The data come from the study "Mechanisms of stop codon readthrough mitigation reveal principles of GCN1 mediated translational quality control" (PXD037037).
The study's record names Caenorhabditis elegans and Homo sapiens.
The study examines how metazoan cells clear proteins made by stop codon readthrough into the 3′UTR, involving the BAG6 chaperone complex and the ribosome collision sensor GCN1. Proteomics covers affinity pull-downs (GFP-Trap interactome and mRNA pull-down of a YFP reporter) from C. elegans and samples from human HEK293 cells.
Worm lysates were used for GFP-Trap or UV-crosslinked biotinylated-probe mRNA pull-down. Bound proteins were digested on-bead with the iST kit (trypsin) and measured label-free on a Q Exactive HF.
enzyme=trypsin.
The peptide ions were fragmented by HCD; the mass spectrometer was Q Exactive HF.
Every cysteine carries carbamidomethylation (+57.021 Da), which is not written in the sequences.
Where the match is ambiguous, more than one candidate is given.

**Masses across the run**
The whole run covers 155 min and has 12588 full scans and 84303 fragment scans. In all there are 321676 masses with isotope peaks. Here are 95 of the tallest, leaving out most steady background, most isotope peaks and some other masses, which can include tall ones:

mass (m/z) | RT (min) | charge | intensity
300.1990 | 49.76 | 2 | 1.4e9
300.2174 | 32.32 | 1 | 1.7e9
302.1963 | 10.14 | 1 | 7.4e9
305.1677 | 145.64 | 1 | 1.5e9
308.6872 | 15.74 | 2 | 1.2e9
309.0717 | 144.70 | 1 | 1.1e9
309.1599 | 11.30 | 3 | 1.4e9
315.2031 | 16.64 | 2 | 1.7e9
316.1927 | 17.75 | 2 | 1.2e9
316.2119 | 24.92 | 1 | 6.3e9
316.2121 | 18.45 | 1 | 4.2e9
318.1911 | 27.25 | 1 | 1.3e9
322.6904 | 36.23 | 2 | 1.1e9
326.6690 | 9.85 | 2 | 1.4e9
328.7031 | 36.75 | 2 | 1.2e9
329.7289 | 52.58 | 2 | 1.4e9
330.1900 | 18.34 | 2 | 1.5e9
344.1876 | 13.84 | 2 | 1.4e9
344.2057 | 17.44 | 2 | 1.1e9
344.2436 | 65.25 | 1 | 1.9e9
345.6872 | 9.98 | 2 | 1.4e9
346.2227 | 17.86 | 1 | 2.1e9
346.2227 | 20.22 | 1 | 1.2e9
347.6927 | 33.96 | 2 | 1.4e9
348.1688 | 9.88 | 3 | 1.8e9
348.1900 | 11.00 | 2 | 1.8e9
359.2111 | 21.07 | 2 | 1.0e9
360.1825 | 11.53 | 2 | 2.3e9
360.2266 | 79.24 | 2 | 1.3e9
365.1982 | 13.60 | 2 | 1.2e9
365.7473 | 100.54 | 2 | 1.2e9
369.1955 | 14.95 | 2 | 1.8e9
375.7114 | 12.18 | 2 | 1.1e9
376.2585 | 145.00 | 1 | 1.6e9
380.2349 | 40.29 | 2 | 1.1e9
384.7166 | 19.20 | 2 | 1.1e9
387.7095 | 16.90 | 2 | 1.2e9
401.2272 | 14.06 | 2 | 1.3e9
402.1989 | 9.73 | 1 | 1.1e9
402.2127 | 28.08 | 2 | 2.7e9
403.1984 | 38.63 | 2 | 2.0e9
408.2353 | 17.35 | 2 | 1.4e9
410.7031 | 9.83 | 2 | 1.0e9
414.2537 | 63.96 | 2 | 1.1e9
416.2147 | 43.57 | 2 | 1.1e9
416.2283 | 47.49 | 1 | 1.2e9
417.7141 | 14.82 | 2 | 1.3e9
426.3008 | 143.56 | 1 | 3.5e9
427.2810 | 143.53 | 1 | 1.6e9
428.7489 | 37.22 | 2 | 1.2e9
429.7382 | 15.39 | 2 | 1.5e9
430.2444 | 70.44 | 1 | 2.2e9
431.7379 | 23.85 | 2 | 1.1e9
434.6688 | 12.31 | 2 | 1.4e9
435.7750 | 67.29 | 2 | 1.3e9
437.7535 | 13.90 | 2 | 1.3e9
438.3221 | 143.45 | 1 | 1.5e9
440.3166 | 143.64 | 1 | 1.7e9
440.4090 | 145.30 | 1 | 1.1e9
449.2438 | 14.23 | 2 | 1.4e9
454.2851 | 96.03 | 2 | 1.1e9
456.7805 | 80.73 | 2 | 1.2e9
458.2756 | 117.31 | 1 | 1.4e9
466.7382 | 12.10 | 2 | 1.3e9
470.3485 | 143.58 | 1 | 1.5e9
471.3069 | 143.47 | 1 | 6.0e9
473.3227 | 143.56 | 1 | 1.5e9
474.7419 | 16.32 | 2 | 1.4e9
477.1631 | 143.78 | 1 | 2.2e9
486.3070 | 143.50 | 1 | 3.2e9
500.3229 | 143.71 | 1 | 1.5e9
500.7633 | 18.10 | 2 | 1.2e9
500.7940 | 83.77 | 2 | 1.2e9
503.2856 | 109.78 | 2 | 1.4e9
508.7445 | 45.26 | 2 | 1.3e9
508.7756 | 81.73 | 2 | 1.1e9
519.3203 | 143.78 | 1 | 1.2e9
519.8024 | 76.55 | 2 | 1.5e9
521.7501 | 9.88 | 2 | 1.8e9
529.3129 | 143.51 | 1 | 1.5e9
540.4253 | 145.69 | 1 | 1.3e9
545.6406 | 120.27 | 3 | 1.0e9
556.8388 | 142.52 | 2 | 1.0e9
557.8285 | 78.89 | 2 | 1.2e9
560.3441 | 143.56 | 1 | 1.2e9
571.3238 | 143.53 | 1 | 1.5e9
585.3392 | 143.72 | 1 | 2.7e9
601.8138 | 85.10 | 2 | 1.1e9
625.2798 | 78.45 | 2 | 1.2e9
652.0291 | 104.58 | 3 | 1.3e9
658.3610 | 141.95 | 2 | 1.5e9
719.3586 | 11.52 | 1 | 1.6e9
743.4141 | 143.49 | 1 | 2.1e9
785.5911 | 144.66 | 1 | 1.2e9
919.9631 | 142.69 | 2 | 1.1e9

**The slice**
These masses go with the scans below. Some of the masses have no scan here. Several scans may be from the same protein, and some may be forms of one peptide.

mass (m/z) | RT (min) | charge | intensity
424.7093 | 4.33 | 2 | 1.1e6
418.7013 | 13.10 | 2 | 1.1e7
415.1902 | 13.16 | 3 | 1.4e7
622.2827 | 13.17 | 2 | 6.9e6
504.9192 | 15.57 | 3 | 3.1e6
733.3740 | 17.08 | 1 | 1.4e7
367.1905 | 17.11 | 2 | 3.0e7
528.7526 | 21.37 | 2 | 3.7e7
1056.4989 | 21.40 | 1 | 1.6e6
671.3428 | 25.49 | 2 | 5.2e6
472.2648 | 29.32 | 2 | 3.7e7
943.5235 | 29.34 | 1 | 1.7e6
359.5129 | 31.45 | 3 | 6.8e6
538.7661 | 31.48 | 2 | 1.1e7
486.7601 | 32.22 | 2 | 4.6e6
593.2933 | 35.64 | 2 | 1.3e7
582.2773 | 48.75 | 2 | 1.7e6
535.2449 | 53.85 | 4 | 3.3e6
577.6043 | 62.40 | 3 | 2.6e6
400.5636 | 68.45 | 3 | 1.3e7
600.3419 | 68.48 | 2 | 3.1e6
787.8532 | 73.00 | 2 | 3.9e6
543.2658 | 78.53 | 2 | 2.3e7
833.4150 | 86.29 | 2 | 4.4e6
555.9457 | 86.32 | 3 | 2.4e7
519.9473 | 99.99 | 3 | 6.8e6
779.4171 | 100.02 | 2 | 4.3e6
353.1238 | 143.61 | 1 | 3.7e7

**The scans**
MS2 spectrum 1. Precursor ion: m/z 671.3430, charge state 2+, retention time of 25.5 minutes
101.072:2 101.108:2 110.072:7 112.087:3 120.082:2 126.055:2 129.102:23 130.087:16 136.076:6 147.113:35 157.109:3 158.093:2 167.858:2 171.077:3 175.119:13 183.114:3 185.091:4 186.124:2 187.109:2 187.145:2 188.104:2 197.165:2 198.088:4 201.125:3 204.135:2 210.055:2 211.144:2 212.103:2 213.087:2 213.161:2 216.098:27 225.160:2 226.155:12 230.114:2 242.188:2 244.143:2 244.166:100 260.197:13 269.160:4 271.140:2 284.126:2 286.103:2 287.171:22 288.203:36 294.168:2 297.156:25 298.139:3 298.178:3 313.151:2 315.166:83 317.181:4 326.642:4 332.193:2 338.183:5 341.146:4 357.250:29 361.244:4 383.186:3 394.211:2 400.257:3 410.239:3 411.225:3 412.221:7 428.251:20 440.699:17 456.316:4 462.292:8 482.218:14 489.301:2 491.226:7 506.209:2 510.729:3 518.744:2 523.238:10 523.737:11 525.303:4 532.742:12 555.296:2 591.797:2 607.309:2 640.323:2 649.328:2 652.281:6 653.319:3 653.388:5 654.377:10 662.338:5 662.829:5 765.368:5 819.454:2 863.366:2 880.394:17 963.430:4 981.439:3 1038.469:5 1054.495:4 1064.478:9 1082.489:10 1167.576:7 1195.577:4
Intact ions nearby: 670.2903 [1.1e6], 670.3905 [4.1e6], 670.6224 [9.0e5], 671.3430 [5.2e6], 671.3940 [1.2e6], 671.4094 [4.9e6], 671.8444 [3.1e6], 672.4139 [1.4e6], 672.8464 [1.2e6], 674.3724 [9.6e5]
Proposed peptide: RHNDELDTTIK
Conf.: secure, 99%
From: Rootletin-like coiled-coil domain-containing protein (lfi-1, H2L0I4)
Assignments:
| m/z | ion |
|---|---|
| 147.113 | y1 |
| 129.102 | y1-18 |
| 880.394 | b7 |
| 440.699 | b7^2 |
| 130.087 | y1-17 |
| 482.218 | b8-18^2 |
| 260.197 | y2 |
| 532.742 | b9-18^2 |
| 1082.489 | b9 |
| 523.238 | b4 |
| 1064.478 | b9-18 |
| 462.292 | y4 |
| 110.072 | H immonium |
| 491.226 | b8^2 |
| 1167.576 | y10-18 |
| 652.281 | b5 |
| 765.368 | b6 |
| 662.338 | precursor-18^2 |
| 662.829 | precursor-17^2 |
| 963.430 | b8-18 |
| 326.642 | b5^2 |
| 1195.577 | b10 |
| 1054.495 | a9 |
| 361.244 | y3 |
| 383.186 | b6^2 |
| 981.439 | b8 |
| 112.087 | R-17 immonium |
| 242.188 | y2-18 |
| 294.168 | b2 |
| 863.366 | b7-17 |
| 101.108 | K immonium |
| 506.209 | b4-17 |
| 819.454 | y7 |

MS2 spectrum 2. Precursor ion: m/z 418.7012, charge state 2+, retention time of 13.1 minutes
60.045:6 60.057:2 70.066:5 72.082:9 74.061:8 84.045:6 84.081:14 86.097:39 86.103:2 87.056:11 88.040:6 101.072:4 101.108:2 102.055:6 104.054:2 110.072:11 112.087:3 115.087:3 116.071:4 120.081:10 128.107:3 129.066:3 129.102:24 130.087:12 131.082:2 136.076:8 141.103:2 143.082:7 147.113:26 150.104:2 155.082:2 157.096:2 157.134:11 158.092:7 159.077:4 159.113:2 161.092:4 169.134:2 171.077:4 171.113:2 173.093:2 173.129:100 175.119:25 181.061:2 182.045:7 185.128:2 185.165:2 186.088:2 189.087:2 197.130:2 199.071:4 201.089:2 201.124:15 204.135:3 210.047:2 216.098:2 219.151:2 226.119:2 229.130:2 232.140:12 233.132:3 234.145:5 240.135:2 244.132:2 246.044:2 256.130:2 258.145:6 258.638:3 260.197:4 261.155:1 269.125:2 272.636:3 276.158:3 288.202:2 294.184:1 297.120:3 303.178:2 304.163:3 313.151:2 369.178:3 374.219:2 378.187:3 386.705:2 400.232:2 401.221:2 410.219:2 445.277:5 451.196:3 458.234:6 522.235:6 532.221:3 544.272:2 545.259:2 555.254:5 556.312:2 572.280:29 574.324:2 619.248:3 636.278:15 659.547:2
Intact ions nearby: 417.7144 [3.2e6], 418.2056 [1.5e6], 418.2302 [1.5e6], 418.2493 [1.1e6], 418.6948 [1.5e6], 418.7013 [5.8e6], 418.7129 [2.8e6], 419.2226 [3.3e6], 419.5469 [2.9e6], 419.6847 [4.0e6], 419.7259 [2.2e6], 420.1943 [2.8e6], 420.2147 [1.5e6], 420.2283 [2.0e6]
Proposed peptide: SLNAM(ox)ER
Conf.: probable, 95%
From: Rootletin-like coiled-coil domain-containing protein (lfi-1, H2L0I4)
Assignments:
| m/z | ion |
|---|---|
| 173.129 | a2 |
| 86.097 | L/I immonium |
| 572.280 | y5-64 |
| 175.119 | y1 |
| 201.124 | b2 |
| 636.278 | y5 |
| 87.056 | N immonium |
| 158.092 | y1-17 |
| 458.234 | y4-64 |
| 60.045 | a1 |
| 102.055 | E immonium |
| 84.045 | E-18 immonium |
| 522.235 | y4 |
| 619.248 | y5-17 |
| 304.163 | y2 |
| 369.178 | b4-17 |
| 451.196 | y3 |
| 112.087 | R-17 immonium |
| 104.054 | M immonium |

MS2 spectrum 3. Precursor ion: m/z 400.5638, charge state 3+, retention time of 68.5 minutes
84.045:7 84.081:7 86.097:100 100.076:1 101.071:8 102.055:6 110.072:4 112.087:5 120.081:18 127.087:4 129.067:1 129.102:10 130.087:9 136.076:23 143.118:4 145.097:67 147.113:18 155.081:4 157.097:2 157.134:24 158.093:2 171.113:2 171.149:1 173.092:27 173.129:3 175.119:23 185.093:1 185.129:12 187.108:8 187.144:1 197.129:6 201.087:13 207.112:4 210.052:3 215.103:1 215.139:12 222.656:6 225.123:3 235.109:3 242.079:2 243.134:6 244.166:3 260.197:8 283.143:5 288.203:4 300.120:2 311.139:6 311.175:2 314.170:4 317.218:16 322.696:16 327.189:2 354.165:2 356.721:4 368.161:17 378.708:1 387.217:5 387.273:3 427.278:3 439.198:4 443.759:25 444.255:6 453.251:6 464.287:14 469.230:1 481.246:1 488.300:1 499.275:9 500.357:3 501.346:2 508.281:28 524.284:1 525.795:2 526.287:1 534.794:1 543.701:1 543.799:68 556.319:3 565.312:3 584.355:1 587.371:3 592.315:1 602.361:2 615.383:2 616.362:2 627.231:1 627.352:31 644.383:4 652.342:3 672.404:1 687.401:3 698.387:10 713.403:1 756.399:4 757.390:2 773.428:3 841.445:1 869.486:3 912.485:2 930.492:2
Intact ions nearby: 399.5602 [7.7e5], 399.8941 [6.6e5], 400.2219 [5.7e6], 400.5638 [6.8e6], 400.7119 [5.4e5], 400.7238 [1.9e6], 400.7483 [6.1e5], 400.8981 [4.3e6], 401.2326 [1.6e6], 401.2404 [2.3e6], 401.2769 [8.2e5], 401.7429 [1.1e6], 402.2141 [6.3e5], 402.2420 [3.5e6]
Proposed peptide: IAELEAELRR
Conf.: secure, 99%
From: Rootletin-like coiled-coil domain-containing protein (lfi-1, H2L0I4)
Assignments:
| m/z | ion |
|---|---|
| 86.097 | L/I immonium |
| 543.799 | y9^2 |
| 627.352 | y5-17 |
| 508.281 | y8^2 |
| 173.092 | internal-AE-28 |
| 443.759 | y7^2 |
| 157.134 | a2 |
| 175.119 | y1 |
| 322.696 | y5^2 |
| 201.087 | internal-AE |
| 215.139 | internal-EL-28 |
| 185.129 | b2 |
| 499.275 | y8-18^2 |
| 84.045 | E-18 immonium |
| 102.055 | E immonium |
| 222.656 | y3^2 |
| 243.134 | internal-EL |
| 112.087 | R-17 immonium |
| 387.217 | y6^2 |
| 314.170 | b3 |
| 756.399 | y6-17 |
| 644.383 | y5 |
| 427.278 | y3-17 |
| 556.319 | y4-17 |
| 869.486 | y7-17 |
| 773.428 | y6 |
| 225.123 | internal-EL-18 |
| 158.093 | y1-17 |
| 378.708 | y6-17^2 |
| 534.794 | y9-18^2 |

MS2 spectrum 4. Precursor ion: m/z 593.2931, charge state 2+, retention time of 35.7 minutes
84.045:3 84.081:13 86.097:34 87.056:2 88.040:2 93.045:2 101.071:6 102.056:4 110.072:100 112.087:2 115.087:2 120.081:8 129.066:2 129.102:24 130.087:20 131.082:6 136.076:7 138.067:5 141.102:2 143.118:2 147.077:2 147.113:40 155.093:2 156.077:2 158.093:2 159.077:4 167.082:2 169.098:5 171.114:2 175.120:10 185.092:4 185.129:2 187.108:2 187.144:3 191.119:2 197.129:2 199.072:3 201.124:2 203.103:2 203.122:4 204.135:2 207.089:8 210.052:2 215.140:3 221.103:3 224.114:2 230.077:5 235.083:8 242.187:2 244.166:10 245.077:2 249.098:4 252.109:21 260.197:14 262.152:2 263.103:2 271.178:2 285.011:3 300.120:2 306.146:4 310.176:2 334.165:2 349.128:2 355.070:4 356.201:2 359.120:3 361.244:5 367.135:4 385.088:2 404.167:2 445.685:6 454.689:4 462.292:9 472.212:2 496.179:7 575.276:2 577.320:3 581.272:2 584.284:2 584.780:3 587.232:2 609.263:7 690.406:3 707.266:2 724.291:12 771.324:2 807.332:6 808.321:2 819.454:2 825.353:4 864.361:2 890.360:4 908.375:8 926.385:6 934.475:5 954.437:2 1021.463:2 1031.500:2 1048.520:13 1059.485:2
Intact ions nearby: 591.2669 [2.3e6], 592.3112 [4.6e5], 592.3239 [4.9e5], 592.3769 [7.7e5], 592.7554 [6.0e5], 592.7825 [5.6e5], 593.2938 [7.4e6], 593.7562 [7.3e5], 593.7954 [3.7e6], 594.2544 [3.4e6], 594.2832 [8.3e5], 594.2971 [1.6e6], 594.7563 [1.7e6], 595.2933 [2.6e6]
Relative to scan 1, this peptide measures about 156.10 Da lighter. The peaks in common include that scan's y1, y2, y3, y4 and y7. Moved by the same mass: that scan's b4 to 367.135 (b3 here), b5 to 496.179 (b4 here), b6 to 609.263 (b5 here), b7 to 724.291 (b6 here), b9 to 926.385 (b8 here).
Proposed peptide: HNDELDTTIK
Conf.: secure, 99%
From: Rootletin-like coiled-coil domain-containing protein (lfi-1, H2L0I4)
Assignments:
| m/z | ion |
|---|---|
| 110.072 | H immonium |
| 147.113 | y1 |
| 86.097 | L/I immonium |
| 129.102 | y1-18 |
| 252.109 | b2 |
| 130.087 | y1-17 |
| 260.197 | y2 |
| 84.081 | K-17 immonium |
| 1048.520 | y9 |
| 724.291 | b6 |
| 462.292 | y4 |
| 908.375 | b8-18 |
| 235.083 | b2-17 |
| 496.179 | b4 |
| 609.263 | b5 |
| 926.385 | b8 |
| 807.332 | b7-18 |
| 934.475 | y8 |
| 361.244 | y3 |
| 230.077 | internal-ND |
| 454.689 | b8-18^2 |
| 185.092 | internal-TT-18 |
| 367.135 | b3 |
| 102.056 | E immonium |
| 584.780 | precursor-17^2 |
| 359.120 | internal-NDE |
| 577.320 | y5 |
| 187.144 | internal-TI-28 |
| 84.045 | E-18 immonium |
| 215.140 | internal-TI |
| 690.406 | y6 |
| 404.167 | b7-18^2 |
| 224.114 | a2 |
| 203.103 | internal-TT |
| 819.454 | y7 |
| 349.128 | b3-18 |
| 584.284 | precursor-18^2 |
| 1021.463 | b9-18 |
| 197.129 | internal-TI-18 |
| 242.187 | y2-18 |
| 88.040 | D immonium |
| 87.056 | N immonium |
| 245.077 | internal-DE |
| 581.272 | a5 |
| 707.266 | b6-17 |

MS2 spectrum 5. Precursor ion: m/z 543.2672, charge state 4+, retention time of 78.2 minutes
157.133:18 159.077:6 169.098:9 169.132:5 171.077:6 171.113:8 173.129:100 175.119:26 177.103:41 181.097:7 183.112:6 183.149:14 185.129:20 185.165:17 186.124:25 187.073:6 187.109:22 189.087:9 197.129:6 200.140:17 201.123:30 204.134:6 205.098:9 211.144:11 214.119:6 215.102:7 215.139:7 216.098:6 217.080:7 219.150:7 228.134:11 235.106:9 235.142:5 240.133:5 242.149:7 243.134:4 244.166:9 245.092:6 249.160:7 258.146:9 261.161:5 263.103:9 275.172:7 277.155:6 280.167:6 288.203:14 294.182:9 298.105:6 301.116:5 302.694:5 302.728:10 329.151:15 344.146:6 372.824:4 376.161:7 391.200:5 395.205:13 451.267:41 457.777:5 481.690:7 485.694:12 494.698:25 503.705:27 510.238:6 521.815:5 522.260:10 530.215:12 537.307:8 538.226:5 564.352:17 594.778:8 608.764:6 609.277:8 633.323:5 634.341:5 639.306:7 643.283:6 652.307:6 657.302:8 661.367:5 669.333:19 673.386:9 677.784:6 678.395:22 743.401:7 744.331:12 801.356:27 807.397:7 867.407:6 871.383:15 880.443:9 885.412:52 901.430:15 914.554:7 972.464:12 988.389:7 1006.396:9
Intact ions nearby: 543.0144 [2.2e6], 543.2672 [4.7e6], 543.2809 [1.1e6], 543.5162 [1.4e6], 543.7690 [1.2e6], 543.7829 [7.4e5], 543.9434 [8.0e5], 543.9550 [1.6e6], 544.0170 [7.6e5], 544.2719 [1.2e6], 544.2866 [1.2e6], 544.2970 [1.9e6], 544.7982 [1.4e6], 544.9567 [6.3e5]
Proposed peptide: GDQQHHDSTPLSSTNLYIR at M+1
Conf.: probable, 90%
From: RRM domain-containing protein (sup-26, D5MCR3)
Assignments:
| m/z | ion |
|---|---|
| 451.267 | y3 |
| 503.705 | b9^2 |
| 175.119 | y1 |
| 494.698 | b9-18^2 |
| 678.395 | y5 |
| 564.352 | y4 |
| 288.203 | y2 |
| 1006.396 | b9 |
| 988.389 | b9-18 |
| 643.283 | b12-18^2 |
| 608.764 | b11^2 |
| 301.116 | b3 |
| 661.367 | y5-17 |

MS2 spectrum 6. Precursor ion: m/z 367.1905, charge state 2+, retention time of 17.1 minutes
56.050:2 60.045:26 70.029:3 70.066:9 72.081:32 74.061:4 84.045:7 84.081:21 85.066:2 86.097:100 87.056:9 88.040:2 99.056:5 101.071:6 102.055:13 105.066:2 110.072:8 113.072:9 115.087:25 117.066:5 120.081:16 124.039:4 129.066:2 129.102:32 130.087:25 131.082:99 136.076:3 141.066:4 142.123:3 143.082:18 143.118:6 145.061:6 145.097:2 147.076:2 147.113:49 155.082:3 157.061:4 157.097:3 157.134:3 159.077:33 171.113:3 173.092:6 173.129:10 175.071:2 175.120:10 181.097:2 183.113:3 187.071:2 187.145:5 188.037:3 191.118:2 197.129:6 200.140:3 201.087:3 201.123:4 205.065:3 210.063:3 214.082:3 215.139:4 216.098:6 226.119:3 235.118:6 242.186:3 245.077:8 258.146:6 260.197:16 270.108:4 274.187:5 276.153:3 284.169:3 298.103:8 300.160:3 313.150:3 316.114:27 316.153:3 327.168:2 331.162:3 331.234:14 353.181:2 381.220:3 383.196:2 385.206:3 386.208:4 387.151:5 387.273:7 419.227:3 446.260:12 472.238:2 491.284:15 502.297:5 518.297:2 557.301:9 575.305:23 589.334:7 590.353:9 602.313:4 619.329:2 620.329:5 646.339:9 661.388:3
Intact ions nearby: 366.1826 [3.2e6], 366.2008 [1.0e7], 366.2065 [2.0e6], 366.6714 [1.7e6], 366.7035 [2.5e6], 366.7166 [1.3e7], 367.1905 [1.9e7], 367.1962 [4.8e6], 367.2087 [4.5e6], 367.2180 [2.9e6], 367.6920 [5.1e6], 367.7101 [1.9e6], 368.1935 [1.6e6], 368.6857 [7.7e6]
Proposed peptide: SAEDALK
Conf.: secure, 99%
From: Rootletin-like coiled-coil domain-containing protein (lfi-1, H2L0I4)
Assignments:
| m/z | ion |
|---|---|
| 86.097 | L/I immonium |
| 131.082 | a2 |
| 147.113 | y1 |
| 159.077 | b2 |
| 129.102 | y1-18 |
| 316.114 | internal-AED |
| 60.045 | a1 |
| 130.087 | y1-17 |
| 575.305 | y5 |
| 84.081 | K-17 immonium |
| 260.197 | y2 |
| 331.234 | y3 |
| 102.055 | E immonium |
| 446.260 | y4 |
| 646.339 | y6 |
| 298.103 | internal-AED-18 |
| 245.077 | internal-ED |
| 84.045 | E-18 immonium |
| 173.092 | internal-AE-28 |
| 387.151 | internal-AEDA |
| 270.108 | b3-18 |
| 141.066 | b2-18 |
| 201.087 | internal-AE |
| 242.186 | y2-18 |
| 88.040 | D immonium |
| 187.071 | internal-DA |

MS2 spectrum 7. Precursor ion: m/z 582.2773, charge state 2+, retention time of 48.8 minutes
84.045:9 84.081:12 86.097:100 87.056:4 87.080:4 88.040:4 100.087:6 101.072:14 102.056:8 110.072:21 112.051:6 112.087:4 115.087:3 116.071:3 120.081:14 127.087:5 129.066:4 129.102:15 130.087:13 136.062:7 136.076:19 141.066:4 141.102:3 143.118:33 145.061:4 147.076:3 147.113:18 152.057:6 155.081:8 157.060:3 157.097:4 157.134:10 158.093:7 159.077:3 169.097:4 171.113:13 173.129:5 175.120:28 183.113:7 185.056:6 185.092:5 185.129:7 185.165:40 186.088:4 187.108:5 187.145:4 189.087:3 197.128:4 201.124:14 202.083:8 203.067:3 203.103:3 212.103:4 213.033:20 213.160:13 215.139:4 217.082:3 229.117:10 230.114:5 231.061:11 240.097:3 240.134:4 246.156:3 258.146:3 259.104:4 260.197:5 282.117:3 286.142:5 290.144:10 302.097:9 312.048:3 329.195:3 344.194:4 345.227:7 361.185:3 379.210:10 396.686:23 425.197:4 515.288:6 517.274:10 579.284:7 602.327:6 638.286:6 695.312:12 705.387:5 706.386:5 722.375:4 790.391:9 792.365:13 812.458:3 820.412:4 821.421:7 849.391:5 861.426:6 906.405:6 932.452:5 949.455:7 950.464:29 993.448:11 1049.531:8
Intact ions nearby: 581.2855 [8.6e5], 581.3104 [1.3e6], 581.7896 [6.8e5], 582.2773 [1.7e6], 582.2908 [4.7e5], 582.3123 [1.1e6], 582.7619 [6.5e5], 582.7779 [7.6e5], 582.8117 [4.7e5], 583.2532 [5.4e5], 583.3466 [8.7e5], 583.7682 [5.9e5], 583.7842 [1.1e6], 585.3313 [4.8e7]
Proposed peptide: GISGGPGGSDFGR
Conf.: secure, 99%
From: Rootletin-like coiled-coil domain-containing protein (lfi-1, H2L0I4)
Assignments:
| m/z | ion |
|---|---|
| 86.097 | L/I immonium |
| 143.118 | a2 |
| 175.120 | y1 |
| 396.686 | y8^2 |
| 120.081 | F immonium |
| 792.365 | y8 |
| 171.113 | b2 |
| 695.312 | y7 |
| 993.448 | y11 |
| 379.210 | y3 |
| 202.083 | internal-SGG |
| 158.093 | y1-17 |
| 638.286 | y6 |
| 906.405 | y10 |
| 849.391 | y9 |
| 425.197 | y9^2 |
| 88.040 | D immonium |
| 112.087 | R-17 immonium |
| 212.103 | internal-GGP |
| 240.134 | b3-18 |
| 258.146 | b3 |

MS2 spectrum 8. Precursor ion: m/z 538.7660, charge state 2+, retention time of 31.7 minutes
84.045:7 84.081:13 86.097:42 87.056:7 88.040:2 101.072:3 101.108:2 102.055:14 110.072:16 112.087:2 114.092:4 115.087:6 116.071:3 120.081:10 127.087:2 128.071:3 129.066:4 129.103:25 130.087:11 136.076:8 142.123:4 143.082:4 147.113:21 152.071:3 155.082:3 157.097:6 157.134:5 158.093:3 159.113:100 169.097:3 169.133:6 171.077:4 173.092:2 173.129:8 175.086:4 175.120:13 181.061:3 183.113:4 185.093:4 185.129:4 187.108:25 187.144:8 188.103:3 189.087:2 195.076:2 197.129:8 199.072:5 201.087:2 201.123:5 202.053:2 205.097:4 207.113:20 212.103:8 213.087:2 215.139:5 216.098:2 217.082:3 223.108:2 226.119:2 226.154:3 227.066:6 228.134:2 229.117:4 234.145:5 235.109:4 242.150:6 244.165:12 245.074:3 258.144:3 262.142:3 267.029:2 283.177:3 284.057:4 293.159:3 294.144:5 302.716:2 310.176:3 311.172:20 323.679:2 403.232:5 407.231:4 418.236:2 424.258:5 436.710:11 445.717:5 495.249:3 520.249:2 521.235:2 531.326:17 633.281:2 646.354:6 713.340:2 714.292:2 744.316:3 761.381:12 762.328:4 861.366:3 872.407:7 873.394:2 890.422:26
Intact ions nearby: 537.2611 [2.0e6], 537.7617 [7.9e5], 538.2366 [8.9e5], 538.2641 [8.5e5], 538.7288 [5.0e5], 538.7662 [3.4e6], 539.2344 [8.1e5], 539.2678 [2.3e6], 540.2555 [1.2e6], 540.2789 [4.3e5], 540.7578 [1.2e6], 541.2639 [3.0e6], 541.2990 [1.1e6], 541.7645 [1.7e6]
Proposed peptide: SVEDDLRDK
Conf.: secure, 99%
From: Rootletin-like coiled-coil domain-containing protein (lfi-1, H2L0I4)
Assignments:
| m/z | ion |
|---|---|
| 159.113 | a2 |
| 86.097 | L/I immonium |
| 890.422 | y7 |
| 187.108 | b2 |
| 129.103 | y1-18 |
| 147.113 | y1 |
| 531.326 | y4 |
| 102.055 | E immonium |
| 84.081 | K-17 immonium |
| 761.381 | y6 |
| 130.087 | y1-17 |
| 436.710 | y7-18^2 |
| 84.045 | E-18 immonium |
| 872.407 | y7-18 |
| 646.354 | y5 |
| 201.123 | internal-VE-28 |
| 445.717 | y7^2 |
| 229.117 | internal-VE |
| 262.142 | y2 |
| 495.249 | y8^2 |
| 169.097 | b2-18 |
| 88.040 | D immonium |
| 323.679 | y5^2 |
| 112.087 | R-17 immonium |
| 101.108 | K immonium |
| 873.394 | y7-17 |

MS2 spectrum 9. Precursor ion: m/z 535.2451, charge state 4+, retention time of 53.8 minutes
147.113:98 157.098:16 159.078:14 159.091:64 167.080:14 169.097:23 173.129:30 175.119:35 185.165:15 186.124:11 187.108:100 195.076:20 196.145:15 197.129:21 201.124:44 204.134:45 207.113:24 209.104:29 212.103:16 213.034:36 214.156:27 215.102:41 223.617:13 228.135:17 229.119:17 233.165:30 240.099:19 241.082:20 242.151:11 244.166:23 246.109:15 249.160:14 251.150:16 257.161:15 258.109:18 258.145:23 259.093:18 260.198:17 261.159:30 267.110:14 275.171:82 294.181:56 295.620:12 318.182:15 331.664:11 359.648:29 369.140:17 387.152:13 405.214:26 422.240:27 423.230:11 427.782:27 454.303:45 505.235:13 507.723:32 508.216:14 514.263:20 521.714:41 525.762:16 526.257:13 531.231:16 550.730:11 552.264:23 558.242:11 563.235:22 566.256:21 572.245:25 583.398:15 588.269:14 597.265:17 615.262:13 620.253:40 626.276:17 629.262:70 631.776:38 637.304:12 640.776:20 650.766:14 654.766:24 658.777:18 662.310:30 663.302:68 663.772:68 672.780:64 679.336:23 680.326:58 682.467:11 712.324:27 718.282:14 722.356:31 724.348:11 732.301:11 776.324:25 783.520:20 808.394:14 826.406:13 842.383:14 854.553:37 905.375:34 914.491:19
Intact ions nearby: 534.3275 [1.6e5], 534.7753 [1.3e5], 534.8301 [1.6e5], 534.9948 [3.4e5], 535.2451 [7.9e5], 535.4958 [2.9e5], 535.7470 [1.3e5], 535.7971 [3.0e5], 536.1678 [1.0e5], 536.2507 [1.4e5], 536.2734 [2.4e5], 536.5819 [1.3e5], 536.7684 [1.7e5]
Proposed peptide: LRDEM(ox)DEHTNSIQEEFK at M+1
Conf.: secure, 99%
From: Rootletin-like coiled-coil domain-containing protein (lfi-1, H2L0I4)
Assignments:
| m/z | ion |
|---|---|
| 147.113 | y1 |
| 629.262 | b10^2 |
| 663.772 | b11-18^2 |
| 663.302 | y5-17 |
| 672.780 | b11^2 |
| 680.326 | y5 |
| 294.181 | y2 |
| 521.714 | b8^2 |
| 620.253 | b10-18^2 |
| 905.375 | b7 |
| 662.310 | y5-18 |
| 712.324 | b6-64 |
| 405.214 | y3-18 |
| 776.324 | b6 |
| 572.245 | b9^2 |
| 552.264 | y4 |
| 563.235 | b9-18^2 |
| 514.263 | b4 |
| 369.140 | internal-QEE-18 |
| 615.262 | b15^3 |
| 387.152 | internal-QEE |
| 331.664 | y5-18^2 |
| 423.230 | y3 |

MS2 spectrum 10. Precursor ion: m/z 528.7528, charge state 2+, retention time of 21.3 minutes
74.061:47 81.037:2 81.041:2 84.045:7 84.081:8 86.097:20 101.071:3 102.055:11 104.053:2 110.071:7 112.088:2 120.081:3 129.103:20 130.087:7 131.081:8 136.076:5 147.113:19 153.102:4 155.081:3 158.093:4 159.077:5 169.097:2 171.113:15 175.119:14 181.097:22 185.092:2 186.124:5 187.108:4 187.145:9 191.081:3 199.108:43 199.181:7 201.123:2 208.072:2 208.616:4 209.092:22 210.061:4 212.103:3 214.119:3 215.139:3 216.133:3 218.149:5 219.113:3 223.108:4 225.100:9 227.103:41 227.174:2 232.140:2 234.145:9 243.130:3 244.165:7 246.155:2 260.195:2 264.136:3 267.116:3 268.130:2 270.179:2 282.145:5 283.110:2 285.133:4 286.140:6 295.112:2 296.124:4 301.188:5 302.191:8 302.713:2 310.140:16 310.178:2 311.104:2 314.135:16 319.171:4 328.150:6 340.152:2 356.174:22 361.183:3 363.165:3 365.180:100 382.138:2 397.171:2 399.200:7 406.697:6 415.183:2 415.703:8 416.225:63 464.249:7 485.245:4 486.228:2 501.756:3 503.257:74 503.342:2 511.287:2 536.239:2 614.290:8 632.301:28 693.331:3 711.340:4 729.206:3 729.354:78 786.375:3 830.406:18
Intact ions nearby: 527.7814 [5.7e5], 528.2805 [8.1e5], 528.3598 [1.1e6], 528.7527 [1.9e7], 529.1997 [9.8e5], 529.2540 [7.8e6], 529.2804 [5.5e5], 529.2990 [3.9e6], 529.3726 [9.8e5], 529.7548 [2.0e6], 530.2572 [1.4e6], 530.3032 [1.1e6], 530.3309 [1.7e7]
Proposed peptide: EPTPESPGSR
Conf.: secure, 99%
From: Rootletin-like coiled-coil domain-containing protein (lfi-1, H2L0I4)
Assignments:
| m/z | ion |
|---|---|
| 365.180 | y7^2 |
| 729.354 | y7 |
| 503.257 | y5 |
| 416.225 | y4 |
| 74.061 | T immonium |
| 199.108 | a2 |
| 227.103 | b2 |
| 632.301 | y6 |
| 209.092 | b2-18 |
| 356.174 | y7-18^2 |
| 830.406 | y8 |
| 314.135 | internal-PES |
| 310.140 | b3-18 |
| 175.119 | y1 |
| 102.055 | a1 |
| 415.703 | y8^2 |
| 614.290 | y6-18 |
| 399.200 | y4-17 |
| 84.045 | E-18 immonium |
| 406.697 | y8-18^2 |
| 328.150 | b3 |
| 158.093 | y1-17 |
| 711.340 | y7-18 |
| 319.171 | y3 |
| 296.124 | internal-PES-18 |
| 485.245 | y5-18 |
| 155.081 | internal-PG |
| 243.130 | y5-18^2 |
| 536.239 | b5-18 |
| 185.092 | internal-SP |
| 112.088 | R-17 immonium |
| 486.228 | y5-17 |
| 415.183 | internal-TPES |

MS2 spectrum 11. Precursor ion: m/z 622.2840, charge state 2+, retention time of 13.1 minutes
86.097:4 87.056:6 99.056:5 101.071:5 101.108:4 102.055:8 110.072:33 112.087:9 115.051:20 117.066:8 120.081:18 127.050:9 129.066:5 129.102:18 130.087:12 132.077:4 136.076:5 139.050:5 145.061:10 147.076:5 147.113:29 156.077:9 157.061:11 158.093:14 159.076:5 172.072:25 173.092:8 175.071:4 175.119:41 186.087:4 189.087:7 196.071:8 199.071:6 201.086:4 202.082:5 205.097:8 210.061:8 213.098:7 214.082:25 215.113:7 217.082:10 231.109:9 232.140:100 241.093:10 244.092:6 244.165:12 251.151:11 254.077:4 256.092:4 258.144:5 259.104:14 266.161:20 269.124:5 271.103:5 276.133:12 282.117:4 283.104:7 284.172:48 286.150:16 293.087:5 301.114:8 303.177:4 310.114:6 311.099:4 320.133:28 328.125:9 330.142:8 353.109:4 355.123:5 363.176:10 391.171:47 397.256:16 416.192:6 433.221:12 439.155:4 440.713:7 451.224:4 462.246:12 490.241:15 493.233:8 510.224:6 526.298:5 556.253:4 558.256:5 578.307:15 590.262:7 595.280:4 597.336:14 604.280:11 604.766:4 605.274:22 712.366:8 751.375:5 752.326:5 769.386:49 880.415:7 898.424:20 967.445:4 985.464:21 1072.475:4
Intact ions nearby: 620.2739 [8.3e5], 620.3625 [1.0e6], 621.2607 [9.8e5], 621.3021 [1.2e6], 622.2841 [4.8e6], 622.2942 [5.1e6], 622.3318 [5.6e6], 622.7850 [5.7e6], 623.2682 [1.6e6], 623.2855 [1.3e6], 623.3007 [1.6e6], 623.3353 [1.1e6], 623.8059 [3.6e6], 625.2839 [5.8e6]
Proposed peptide: GGGSSEGDAELHK
Conf.: secure, 99%
From: Rootletin-like coiled-coil domain-containing protein (lfi-1, H2L0I4)
Assignments:
| m/z | ion |
|---|---|
| 769.386 | y7 |
| 284.172 | y2 |
| 110.072 | H immonium |
| 147.113 | y1 |
| 172.072 | b3 |
| 985.464 | y9 |
| 898.424 | y8 |
| 266.161 | y2-18 |
| 115.051 | b2 |
| 129.102 | y1-18 |
| 397.256 | y3 |
| 597.336 | y5 |
| 259.104 | b4 |
| 130.087 | y1-17 |
| 241.093 | b4-18 |
| 328.125 | b5-18 |
| 231.109 | a4 |
| 493.233 | y9^2 |
| 102.055 | E immonium |
| 712.366 | y6 |
| 880.415 | y8-18 |
| 440.713 | y8-18^2 |
| 244.092 | internal-GDA |
| 87.056 | a2 |
| 202.082 | internal-GGS |
| 526.298 | y4 |
| 751.375 | y7-18 |
| 86.097 | L/I immonium |
| 556.253 | y11-18^2 |
| 967.445 | y9-18 |
| 101.108 | K immonium |

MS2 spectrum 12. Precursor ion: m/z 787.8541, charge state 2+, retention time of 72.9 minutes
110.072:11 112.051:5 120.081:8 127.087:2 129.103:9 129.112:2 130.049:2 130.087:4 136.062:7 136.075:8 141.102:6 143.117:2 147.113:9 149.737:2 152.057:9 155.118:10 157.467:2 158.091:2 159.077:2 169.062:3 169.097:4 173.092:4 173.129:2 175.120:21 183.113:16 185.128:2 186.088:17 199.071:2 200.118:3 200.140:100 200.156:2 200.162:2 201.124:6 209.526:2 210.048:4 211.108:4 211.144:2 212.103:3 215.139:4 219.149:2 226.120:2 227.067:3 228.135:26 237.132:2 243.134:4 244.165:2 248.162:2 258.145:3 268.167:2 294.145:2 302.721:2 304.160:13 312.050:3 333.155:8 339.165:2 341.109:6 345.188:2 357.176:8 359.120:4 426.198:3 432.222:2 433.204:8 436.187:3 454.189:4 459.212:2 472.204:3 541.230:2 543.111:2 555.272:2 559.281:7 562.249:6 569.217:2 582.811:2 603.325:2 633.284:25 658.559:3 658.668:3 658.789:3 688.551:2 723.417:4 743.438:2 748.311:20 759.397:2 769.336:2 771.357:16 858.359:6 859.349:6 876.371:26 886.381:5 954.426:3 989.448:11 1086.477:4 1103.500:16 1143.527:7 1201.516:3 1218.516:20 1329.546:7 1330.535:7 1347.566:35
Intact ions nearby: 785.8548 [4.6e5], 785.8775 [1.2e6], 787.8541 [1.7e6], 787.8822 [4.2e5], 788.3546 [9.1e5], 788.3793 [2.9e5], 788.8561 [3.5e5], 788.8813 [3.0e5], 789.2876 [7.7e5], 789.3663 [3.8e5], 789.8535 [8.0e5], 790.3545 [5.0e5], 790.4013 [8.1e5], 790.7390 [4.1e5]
Proposed peptide: NIEDNLQDAEEER
Conf.: secure, 99%
From: Rootletin-like coiled-coil domain-containing protein (lfi-1, H2L0I4)
Assignments:
| m/z | ion |
|---|---|
| 200.140 | a2 |
| 1347.566 | y11 |
| 876.371 | y7 |
| 228.135 | b2 |
| 633.284 | y5 |
| 175.120 | y1 |
| 1218.516 | y10 |
| 748.311 | y6 |
| 1103.500 | y9 |
| 304.160 | y2 |
| 989.448 | y8 |
| 357.176 | b3 |
| 433.204 | y3 |
| 1330.535 | y11-17 |
| 1329.546 | y11-18 |
| 562.249 | y4 |
| 859.349 | y7-17 |
| 341.109 | internal-EDN-18 |
| 858.359 | y7-18 |
| 215.139 | internal-IE-28 |
| 359.120 | internal-EDN |
| 243.134 | internal-IE |
| 1086.477 | y9-17 |
| 454.189 | b4-18 |
| 211.108 | b2-17 |
| 472.204 | b4 |
| 569.217 | b5-17 |
| 158.091 | y1-17 |
| 339.165 | b3-18 |
| 129.112 | R immonium |

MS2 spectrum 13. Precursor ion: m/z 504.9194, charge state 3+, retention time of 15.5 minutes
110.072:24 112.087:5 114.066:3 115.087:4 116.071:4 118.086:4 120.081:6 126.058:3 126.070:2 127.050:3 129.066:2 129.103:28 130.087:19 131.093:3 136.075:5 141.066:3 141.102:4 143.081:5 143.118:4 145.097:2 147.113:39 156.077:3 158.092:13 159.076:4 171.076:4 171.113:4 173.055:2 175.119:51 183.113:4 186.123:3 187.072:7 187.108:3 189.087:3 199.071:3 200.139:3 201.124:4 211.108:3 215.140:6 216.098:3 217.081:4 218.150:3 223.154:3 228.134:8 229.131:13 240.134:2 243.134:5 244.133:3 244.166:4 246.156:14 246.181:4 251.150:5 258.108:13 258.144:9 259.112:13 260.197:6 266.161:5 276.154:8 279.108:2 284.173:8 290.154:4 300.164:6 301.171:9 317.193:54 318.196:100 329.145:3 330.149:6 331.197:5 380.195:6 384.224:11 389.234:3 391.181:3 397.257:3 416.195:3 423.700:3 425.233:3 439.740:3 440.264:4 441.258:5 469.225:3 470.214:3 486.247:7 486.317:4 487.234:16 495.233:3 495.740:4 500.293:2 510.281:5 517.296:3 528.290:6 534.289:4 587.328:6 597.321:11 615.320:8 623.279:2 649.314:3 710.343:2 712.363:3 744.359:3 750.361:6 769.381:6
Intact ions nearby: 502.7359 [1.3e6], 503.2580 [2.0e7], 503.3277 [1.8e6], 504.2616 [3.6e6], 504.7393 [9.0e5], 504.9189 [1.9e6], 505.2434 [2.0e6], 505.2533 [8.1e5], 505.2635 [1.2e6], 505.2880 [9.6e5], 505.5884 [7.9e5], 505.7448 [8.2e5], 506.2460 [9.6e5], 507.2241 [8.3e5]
Against scan 11, this peptide measures about 269.18 Da heavier. Shared peaks include scan 11's y1, y2, y3, y6 and y7. Moved by the same mass: that scan's b3 to 441.258 (b5 here), b4 to 528.290 (b6 here).
Proposed peptide: IRGGGSSEGDAELHK
Conf.: secure, 99%
From: Rootletin-like coiled-coil domain-containing protein (lfi-1, H2L0I4)
Assignments:
| m/z | ion |
|---|---|
| 147.113 | y1 |
| 129.103 | y1-18 |
| 110.072 | H immonium |
| 130.087 | y1-17 |
| 284.173 | y2 |
| 615.320 | b7 |
| 528.290 | b6 |
| 769.381 | y7 |
| 587.328 | a7 |
| 112.087 | R-17 immonium |
| 510.281 | b6-18 |
| 266.161 | y2-18 |
| 441.258 | b5 |
| 744.359 | b8 |
| 712.363 | y6 |
| 397.257 | y3 |
| 500.293 | a6 |

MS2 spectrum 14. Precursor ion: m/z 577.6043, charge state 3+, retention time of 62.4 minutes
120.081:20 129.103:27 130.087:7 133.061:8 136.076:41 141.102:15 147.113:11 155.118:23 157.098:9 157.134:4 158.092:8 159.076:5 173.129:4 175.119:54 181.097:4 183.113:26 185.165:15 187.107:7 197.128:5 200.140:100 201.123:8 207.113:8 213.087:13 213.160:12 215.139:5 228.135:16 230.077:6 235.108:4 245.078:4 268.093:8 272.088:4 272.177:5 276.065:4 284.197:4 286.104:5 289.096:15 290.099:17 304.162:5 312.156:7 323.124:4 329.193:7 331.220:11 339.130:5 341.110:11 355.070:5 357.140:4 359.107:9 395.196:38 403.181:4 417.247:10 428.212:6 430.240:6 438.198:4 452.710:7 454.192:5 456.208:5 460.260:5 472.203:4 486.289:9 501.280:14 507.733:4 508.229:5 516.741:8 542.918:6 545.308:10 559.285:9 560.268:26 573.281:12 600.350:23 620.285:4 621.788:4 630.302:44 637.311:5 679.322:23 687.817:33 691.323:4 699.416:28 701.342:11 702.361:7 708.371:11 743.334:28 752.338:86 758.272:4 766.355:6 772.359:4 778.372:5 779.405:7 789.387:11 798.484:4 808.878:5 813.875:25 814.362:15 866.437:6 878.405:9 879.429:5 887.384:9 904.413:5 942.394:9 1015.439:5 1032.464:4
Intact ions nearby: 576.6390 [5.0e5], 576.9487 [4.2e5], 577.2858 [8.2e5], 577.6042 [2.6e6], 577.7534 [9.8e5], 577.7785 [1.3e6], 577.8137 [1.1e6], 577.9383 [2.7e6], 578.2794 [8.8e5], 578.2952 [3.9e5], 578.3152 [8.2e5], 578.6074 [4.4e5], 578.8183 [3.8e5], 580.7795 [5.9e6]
Relative to scan 12, this peptide measures about 156.10 Da heavier. Shared peaks include that scan's b2, b4 and y1. Moved by the same mass: that scan's y2 to 460.260 (y3 here), y5 to 789.387 (y6 here), y6 to 904.413 (y7 here), y7 to 1032.464 (y8 here).
Proposed peptide: NIEDNLQDAEEERR
Conf.: secure, 99%
From: Rootletin-like coiled-coil domain-containing protein (lfi-1, H2L0I4)
Assignments:
| m/z | ion |
|---|---|
| 200.140 | a2 |
| 752.338 | y12^2 |
| 175.119 | y1 |
| 630.302 | y10^2 |
| 395.196 | y6^2 |
| 687.817 | y11^2 |
| 743.334 | y12-18^2 |
| 228.135 | b2 |
| 573.281 | y9^2 |
| 789.387 | y6 |
| 331.220 | y2 |
| 887.384 | y7-17 |
| 516.741 | y8^2 |
| 158.092 | y1-17 |
| 452.710 | y7^2 |
| 230.077 | internal-DN |
| 428.212 | internal-LQDA |
| 508.229 | y8-17^2 |
| 1015.439 | y8-17 |
| 460.260 | y3 |
| 808.878 | y13^2 |
| 904.413 | y7 |
| 454.192 | b4-18 |
| 507.733 | y8-18^2 |
| 621.788 | y10-17^2 |
| 772.359 | y6-17 |
| 472.203 | b4 |
| 1032.464 | y8 |
| 245.078 | internal-ED |

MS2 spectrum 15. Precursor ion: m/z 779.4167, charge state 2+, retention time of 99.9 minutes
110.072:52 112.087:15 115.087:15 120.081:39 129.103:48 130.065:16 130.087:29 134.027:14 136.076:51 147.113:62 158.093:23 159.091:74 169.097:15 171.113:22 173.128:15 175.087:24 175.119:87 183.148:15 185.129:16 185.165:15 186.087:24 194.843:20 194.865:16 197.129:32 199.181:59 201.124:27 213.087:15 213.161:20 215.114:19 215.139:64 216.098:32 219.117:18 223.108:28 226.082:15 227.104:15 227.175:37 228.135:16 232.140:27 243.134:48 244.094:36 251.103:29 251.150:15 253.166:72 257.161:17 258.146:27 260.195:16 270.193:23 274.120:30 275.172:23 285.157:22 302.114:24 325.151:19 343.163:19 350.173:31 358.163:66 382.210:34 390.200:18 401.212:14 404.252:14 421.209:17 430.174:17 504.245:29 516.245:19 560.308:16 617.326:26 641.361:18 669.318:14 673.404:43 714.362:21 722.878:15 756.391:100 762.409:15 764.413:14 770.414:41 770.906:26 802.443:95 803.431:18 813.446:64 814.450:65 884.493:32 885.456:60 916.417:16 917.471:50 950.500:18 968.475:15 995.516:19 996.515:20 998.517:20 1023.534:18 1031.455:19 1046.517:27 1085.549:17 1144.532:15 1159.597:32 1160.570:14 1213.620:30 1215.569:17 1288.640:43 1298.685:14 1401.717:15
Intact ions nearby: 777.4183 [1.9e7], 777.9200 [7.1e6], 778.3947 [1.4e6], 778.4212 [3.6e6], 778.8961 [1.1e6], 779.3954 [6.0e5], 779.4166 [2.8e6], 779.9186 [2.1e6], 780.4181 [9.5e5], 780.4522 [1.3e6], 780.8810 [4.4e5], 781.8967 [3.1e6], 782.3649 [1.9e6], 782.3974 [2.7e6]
Proposed peptide: IRELEDELSQIGR
Conf.: secure, 99%
From: Rootletin-like coiled-coil domain-containing protein (lfi-1, H2L0I4)
Assignments:
| m/z | ion |
|---|---|
| 756.391 | b6 |
| 802.443 | y7 |
| 175.119 | y1 |
| 253.166 | b2-17 |
| 358.163 | internal-LED |
| 917.471 | y8 |
| 673.404 | y6 |
| 1288.640 | y11 |
| 770.414 | precursor-18^2 |
| 382.210 | b3-17 |
| 1159.597 | y10 |
| 1046.517 | y9 |
| 232.140 | y2 |
| 770.906 | precursor-17^2 |
| 158.093 | y1-17 |
| 270.193 | b2 |
| 714.362 | y12-17^2 |
| 998.517 | b8 |
| 215.114 | y2-17 |
| 641.361 | b5 |
| 1085.549 | b9 |
| 112.087 | R-17 immonium |
| 722.878 | y12^2 |

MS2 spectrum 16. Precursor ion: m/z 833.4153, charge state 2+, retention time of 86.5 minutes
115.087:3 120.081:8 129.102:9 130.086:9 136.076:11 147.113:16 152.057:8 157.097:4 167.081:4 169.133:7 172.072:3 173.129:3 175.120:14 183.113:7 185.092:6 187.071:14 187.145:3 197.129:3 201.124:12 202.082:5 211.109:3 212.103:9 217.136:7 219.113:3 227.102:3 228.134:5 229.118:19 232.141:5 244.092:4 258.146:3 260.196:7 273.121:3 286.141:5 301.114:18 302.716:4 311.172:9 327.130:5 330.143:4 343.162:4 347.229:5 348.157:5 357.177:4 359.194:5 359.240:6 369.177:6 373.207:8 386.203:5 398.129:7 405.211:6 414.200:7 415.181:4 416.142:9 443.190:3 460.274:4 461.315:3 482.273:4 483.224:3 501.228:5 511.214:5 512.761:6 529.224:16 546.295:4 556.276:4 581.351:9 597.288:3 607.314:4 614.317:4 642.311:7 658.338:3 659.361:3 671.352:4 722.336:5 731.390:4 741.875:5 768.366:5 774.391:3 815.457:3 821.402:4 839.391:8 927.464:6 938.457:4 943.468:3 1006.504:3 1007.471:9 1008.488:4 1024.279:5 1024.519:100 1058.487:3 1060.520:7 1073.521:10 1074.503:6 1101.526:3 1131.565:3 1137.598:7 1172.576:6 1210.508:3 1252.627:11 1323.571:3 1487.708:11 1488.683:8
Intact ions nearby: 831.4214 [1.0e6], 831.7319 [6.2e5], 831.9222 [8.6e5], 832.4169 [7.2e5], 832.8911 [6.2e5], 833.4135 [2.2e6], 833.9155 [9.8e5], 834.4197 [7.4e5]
Proposed peptide: GGGEIDIPSSGDVIHGR
Conf.: secure, 99%
From: Rootletin-like coiled-coil domain-containing protein (lfi-1, H2L0I4)
Assignments:
| m/z | ion |
|---|---|
| 1024.519 | y10 |
| 301.114 | b4 |
| 529.224 | b6 |
| 175.120 | y1 |
| 1252.627 | y12 |
| 581.351 | y5 |
| 414.200 | b5 |
| 1137.598 | y11 |
| 642.311 | b7 |
| 927.464 | y9 |
| 512.761 | y10^2 |
| 232.141 | y2 |
| 501.228 | a6 |
| 386.203 | a5 |
| 511.214 | b6-18 |
| 415.181 | internal-GEID |
| 244.092 | internal-GGE |
| 357.177 | internal-GGEI |
| 614.317 | a7 |
| 273.121 | a4 |
| 1006.504 | y10-18 |
| 172.072 | b3 |

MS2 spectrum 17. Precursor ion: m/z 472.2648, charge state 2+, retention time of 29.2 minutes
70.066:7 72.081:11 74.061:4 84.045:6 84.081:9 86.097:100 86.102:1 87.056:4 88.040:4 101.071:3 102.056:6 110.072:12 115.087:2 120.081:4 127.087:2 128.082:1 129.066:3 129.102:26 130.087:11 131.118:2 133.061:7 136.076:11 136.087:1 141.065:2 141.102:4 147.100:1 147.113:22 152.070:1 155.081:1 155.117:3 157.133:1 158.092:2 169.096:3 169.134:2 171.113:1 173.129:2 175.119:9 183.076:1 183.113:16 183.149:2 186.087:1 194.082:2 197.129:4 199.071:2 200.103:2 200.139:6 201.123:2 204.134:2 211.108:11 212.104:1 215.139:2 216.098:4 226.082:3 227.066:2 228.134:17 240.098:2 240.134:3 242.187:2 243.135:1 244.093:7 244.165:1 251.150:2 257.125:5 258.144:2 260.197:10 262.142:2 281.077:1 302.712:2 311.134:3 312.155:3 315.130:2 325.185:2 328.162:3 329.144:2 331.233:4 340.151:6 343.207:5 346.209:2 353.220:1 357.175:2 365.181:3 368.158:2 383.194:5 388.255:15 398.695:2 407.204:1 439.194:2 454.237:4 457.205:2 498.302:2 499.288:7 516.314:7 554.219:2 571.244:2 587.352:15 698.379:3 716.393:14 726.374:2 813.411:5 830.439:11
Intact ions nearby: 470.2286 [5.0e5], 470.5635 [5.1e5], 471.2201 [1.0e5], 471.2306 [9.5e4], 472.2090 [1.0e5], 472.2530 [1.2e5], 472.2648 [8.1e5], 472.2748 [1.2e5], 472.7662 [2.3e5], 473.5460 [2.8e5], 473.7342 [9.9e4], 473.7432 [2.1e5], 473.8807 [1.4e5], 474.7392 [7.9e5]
Proposed peptide: LNEAQGALK
Conf.: secure, 99%
From: Rootletin-like coiled-coil domain-containing protein (lfi-1, H2L0I4)
Assignments:
| m/z | ion |
|---|---|
| 86.097 | L/I immonium |
| 129.102 | y1-18 |
| 147.113 | y1 |
| 228.134 | b2 |
| 587.352 | y6 |
| 388.255 | y4 |
| 716.393 | y7 |
| 830.439 | y8 |
| 130.087 | y1-17 |
| 211.108 | b2-17 |
| 260.197 | y2 |
| 84.081 | K-17 immonium |
| 244.093 | internal-NE |
| 499.288 | y5-17 |
| 516.314 | y5 |
| 340.151 | b3-17 |
| 200.139 | a2 |
| 102.056 | E immonium |
| 84.045 | E-18 immonium |
| 257.125 | internal-AQG |
| 813.411 | y8-17 |
| 331.233 | y3 |
| 87.056 | N immonium |
| 216.098 | internal-NE-28 |
| 698.379 | y7-18 |
| 226.082 | internal-NE-18 |
| 101.071 | Q immonium |
| 328.162 | internal-AQGA |
| 129.066 | internal-GA |
| 311.134 | internal-EAQ-18 |
| 158.092 | internal-QG-28 |
| 315.130 | internal-NEA |
| 200.103 | internal-AQ |
| 329.144 | internal-EAQ |
| 242.187 | y2-18 |
| 357.175 | b3 |
| 407.204 | y8-17^2 |
| 186.087 | internal-QG |

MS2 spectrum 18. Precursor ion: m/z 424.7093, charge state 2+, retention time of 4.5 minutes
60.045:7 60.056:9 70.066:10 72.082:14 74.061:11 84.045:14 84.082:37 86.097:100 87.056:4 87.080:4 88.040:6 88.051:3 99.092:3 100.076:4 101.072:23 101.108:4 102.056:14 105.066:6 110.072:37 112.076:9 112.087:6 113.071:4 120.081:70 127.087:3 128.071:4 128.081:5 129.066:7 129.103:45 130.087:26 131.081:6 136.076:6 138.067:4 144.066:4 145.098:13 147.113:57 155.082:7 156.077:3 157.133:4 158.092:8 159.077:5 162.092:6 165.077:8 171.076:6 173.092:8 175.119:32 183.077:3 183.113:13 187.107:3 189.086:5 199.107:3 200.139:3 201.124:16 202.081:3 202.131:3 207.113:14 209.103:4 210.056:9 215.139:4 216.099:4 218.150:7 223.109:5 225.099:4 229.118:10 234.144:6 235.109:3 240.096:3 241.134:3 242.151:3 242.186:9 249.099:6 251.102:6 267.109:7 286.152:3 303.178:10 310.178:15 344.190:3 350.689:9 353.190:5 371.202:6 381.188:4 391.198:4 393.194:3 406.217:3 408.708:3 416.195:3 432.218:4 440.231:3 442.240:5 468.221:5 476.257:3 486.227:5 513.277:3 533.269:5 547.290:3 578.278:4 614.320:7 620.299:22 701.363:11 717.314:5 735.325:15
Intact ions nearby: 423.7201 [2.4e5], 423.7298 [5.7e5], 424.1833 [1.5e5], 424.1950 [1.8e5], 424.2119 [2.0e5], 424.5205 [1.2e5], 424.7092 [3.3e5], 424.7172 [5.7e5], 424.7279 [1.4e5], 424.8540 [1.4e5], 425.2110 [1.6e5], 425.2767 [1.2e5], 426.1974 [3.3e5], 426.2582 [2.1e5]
Proposed peptide: LDSTEQR
Conf.: secure, 99%
From: Rootletin-like coiled-coil domain-containing protein (lfi-1, H2L0I4)
Assignments:
| m/z | ion |
|---|---|
| 86.097 | L/I immonium |
| 175.119 | y1 |
| 101.072 | Q immonium |
| 620.299 | y5 |
| 201.124 | a2 |
| 735.325 | y6 |
| 102.056 | E immonium |
| 84.045 | E-18 immonium |
| 74.061 | T immonium |
| 229.118 | b2 |
| 303.178 | y2 |
| 158.092 | y1-17 |
| 60.045 | S immonium |
| 88.040 | D immonium |
| 112.087 | R-17 immonium |
| 717.314 | y6-18 |
| 533.269 | y4 |
| 432.218 | y3 |
| 286.152 | y2-17 |
| 416.195 | precursor-17^2 |

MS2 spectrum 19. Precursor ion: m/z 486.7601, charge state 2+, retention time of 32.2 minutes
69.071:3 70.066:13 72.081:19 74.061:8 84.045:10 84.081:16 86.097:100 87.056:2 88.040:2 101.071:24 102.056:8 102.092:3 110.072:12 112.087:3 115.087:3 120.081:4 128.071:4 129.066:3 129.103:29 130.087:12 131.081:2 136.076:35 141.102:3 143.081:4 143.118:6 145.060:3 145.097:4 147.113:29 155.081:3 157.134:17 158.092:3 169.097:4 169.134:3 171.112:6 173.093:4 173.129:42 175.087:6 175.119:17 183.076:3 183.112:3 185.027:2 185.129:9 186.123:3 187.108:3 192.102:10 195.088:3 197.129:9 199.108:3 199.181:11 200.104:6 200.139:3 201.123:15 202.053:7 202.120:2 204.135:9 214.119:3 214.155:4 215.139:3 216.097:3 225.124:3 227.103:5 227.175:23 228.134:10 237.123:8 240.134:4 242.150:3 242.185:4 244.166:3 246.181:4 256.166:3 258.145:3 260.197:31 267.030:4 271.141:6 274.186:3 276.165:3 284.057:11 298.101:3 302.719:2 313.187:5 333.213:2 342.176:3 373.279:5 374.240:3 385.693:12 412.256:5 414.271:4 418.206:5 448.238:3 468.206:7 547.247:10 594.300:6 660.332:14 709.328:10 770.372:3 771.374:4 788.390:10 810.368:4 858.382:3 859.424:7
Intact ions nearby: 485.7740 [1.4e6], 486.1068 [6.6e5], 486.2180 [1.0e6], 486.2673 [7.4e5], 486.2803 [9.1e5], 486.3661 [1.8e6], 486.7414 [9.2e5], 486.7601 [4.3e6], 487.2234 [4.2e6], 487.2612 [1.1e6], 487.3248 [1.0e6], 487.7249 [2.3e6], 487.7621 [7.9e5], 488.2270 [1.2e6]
Proposed peptide: LAQLENER
Conf.: secure, 99%
From: Rootletin-like coiled-coil domain-containing protein (lfi-1, H2L0I4)
Assignments:
| m/z | ion |
|---|---|
| 86.097 | L/I immonium |
| 101.071 | Q immonium |
| 157.134 | a2 |
| 175.119 | y1 |
| 660.332 | y5 |
| 385.693 | y6-18^2 |
| 547.247 | y4 |
| 788.390 | y6 |
| 84.045 | E-18 immonium |
| 185.129 | b2 |
| 102.056 | E immonium |
| 859.424 | y7 |
| 418.206 | y3 |
| 313.187 | b3 |
| 770.372 | y6-18 |
| 112.087 | R-17 immonium |
| 158.092 | y1-17 |
| 87.056 | N immonium |

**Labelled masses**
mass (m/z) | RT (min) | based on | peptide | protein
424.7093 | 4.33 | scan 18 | LDSTEQR | lfi-1
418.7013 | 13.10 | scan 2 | SLNAM(ox)ER | lfi-1
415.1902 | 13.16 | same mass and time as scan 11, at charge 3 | GGGSSEGDAELHK | lfi-1
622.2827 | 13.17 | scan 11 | GGGSSEGDAELHK | lfi-1
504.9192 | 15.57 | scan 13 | IRGGGSSEGDAELHK | lfi-1
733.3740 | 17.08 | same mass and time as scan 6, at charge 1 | SAEDALK | lfi-1
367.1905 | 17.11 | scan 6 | SAEDALK | lfi-1
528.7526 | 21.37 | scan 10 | EPTPESPGSR | lfi-1
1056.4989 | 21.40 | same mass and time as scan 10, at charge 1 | EPTPESPGSR | lfi-1
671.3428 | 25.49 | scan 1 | RHNDELDTTIK | lfi-1
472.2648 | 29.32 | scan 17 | LNEAQGALK | lfi-1
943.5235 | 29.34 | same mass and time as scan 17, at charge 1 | LNEAQGALK | lfi-1
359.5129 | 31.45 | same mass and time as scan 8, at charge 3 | SVEDDLRDK | lfi-1
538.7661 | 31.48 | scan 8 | SVEDDLRDK | lfi-1
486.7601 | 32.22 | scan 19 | LAQLENER | lfi-1
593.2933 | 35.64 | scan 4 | HNDELDTTIK | lfi-1
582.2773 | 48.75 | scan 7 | GISGGPGGSDFGR | lfi-1
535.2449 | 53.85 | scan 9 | LRDEM(ox)DEHTNSIQEEFK at M+1 | lfi-1
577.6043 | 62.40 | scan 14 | NIEDNLQDAEEERR | lfi-1
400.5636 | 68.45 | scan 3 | IAELEAELRR | lfi-1
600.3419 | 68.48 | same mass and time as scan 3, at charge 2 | IAELEAELRR | lfi-1
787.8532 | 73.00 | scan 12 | NIEDNLQDAEEER | lfi-1
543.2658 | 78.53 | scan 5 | GDQQHHDSTPLSSTNLYIR at M+1 | sup-26
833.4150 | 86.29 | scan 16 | GGGEIDIPSSGDVIHGR | lfi-1
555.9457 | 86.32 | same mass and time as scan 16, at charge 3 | GGGEIDIPSSGDVIHGR | lfi-1
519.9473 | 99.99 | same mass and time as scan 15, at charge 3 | IRELEDELSQIGR | lfi-1
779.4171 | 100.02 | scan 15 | IRELEDELSQIGR | lfi-1
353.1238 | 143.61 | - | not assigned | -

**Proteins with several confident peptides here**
- Scans 1, 2, 3, 4, 6, 7, 8, 9, 10, 11, 12, 13, 14, 15, 16, 17, 18 and 19: 18 peptides of Rootletin-like coiled-coil domain-containing protein (lfi-1, H2L0I4). These scans cover residues 95-104, 497-511, 538-547, 552-560, 714-730, 899-909, 1088-1104, 1173-1185, 1239-1247, 1436-1442, 1571-1577, 1656-1668, 1779-1792, 2074-2081 and 2129-2135 of its 2392 residues.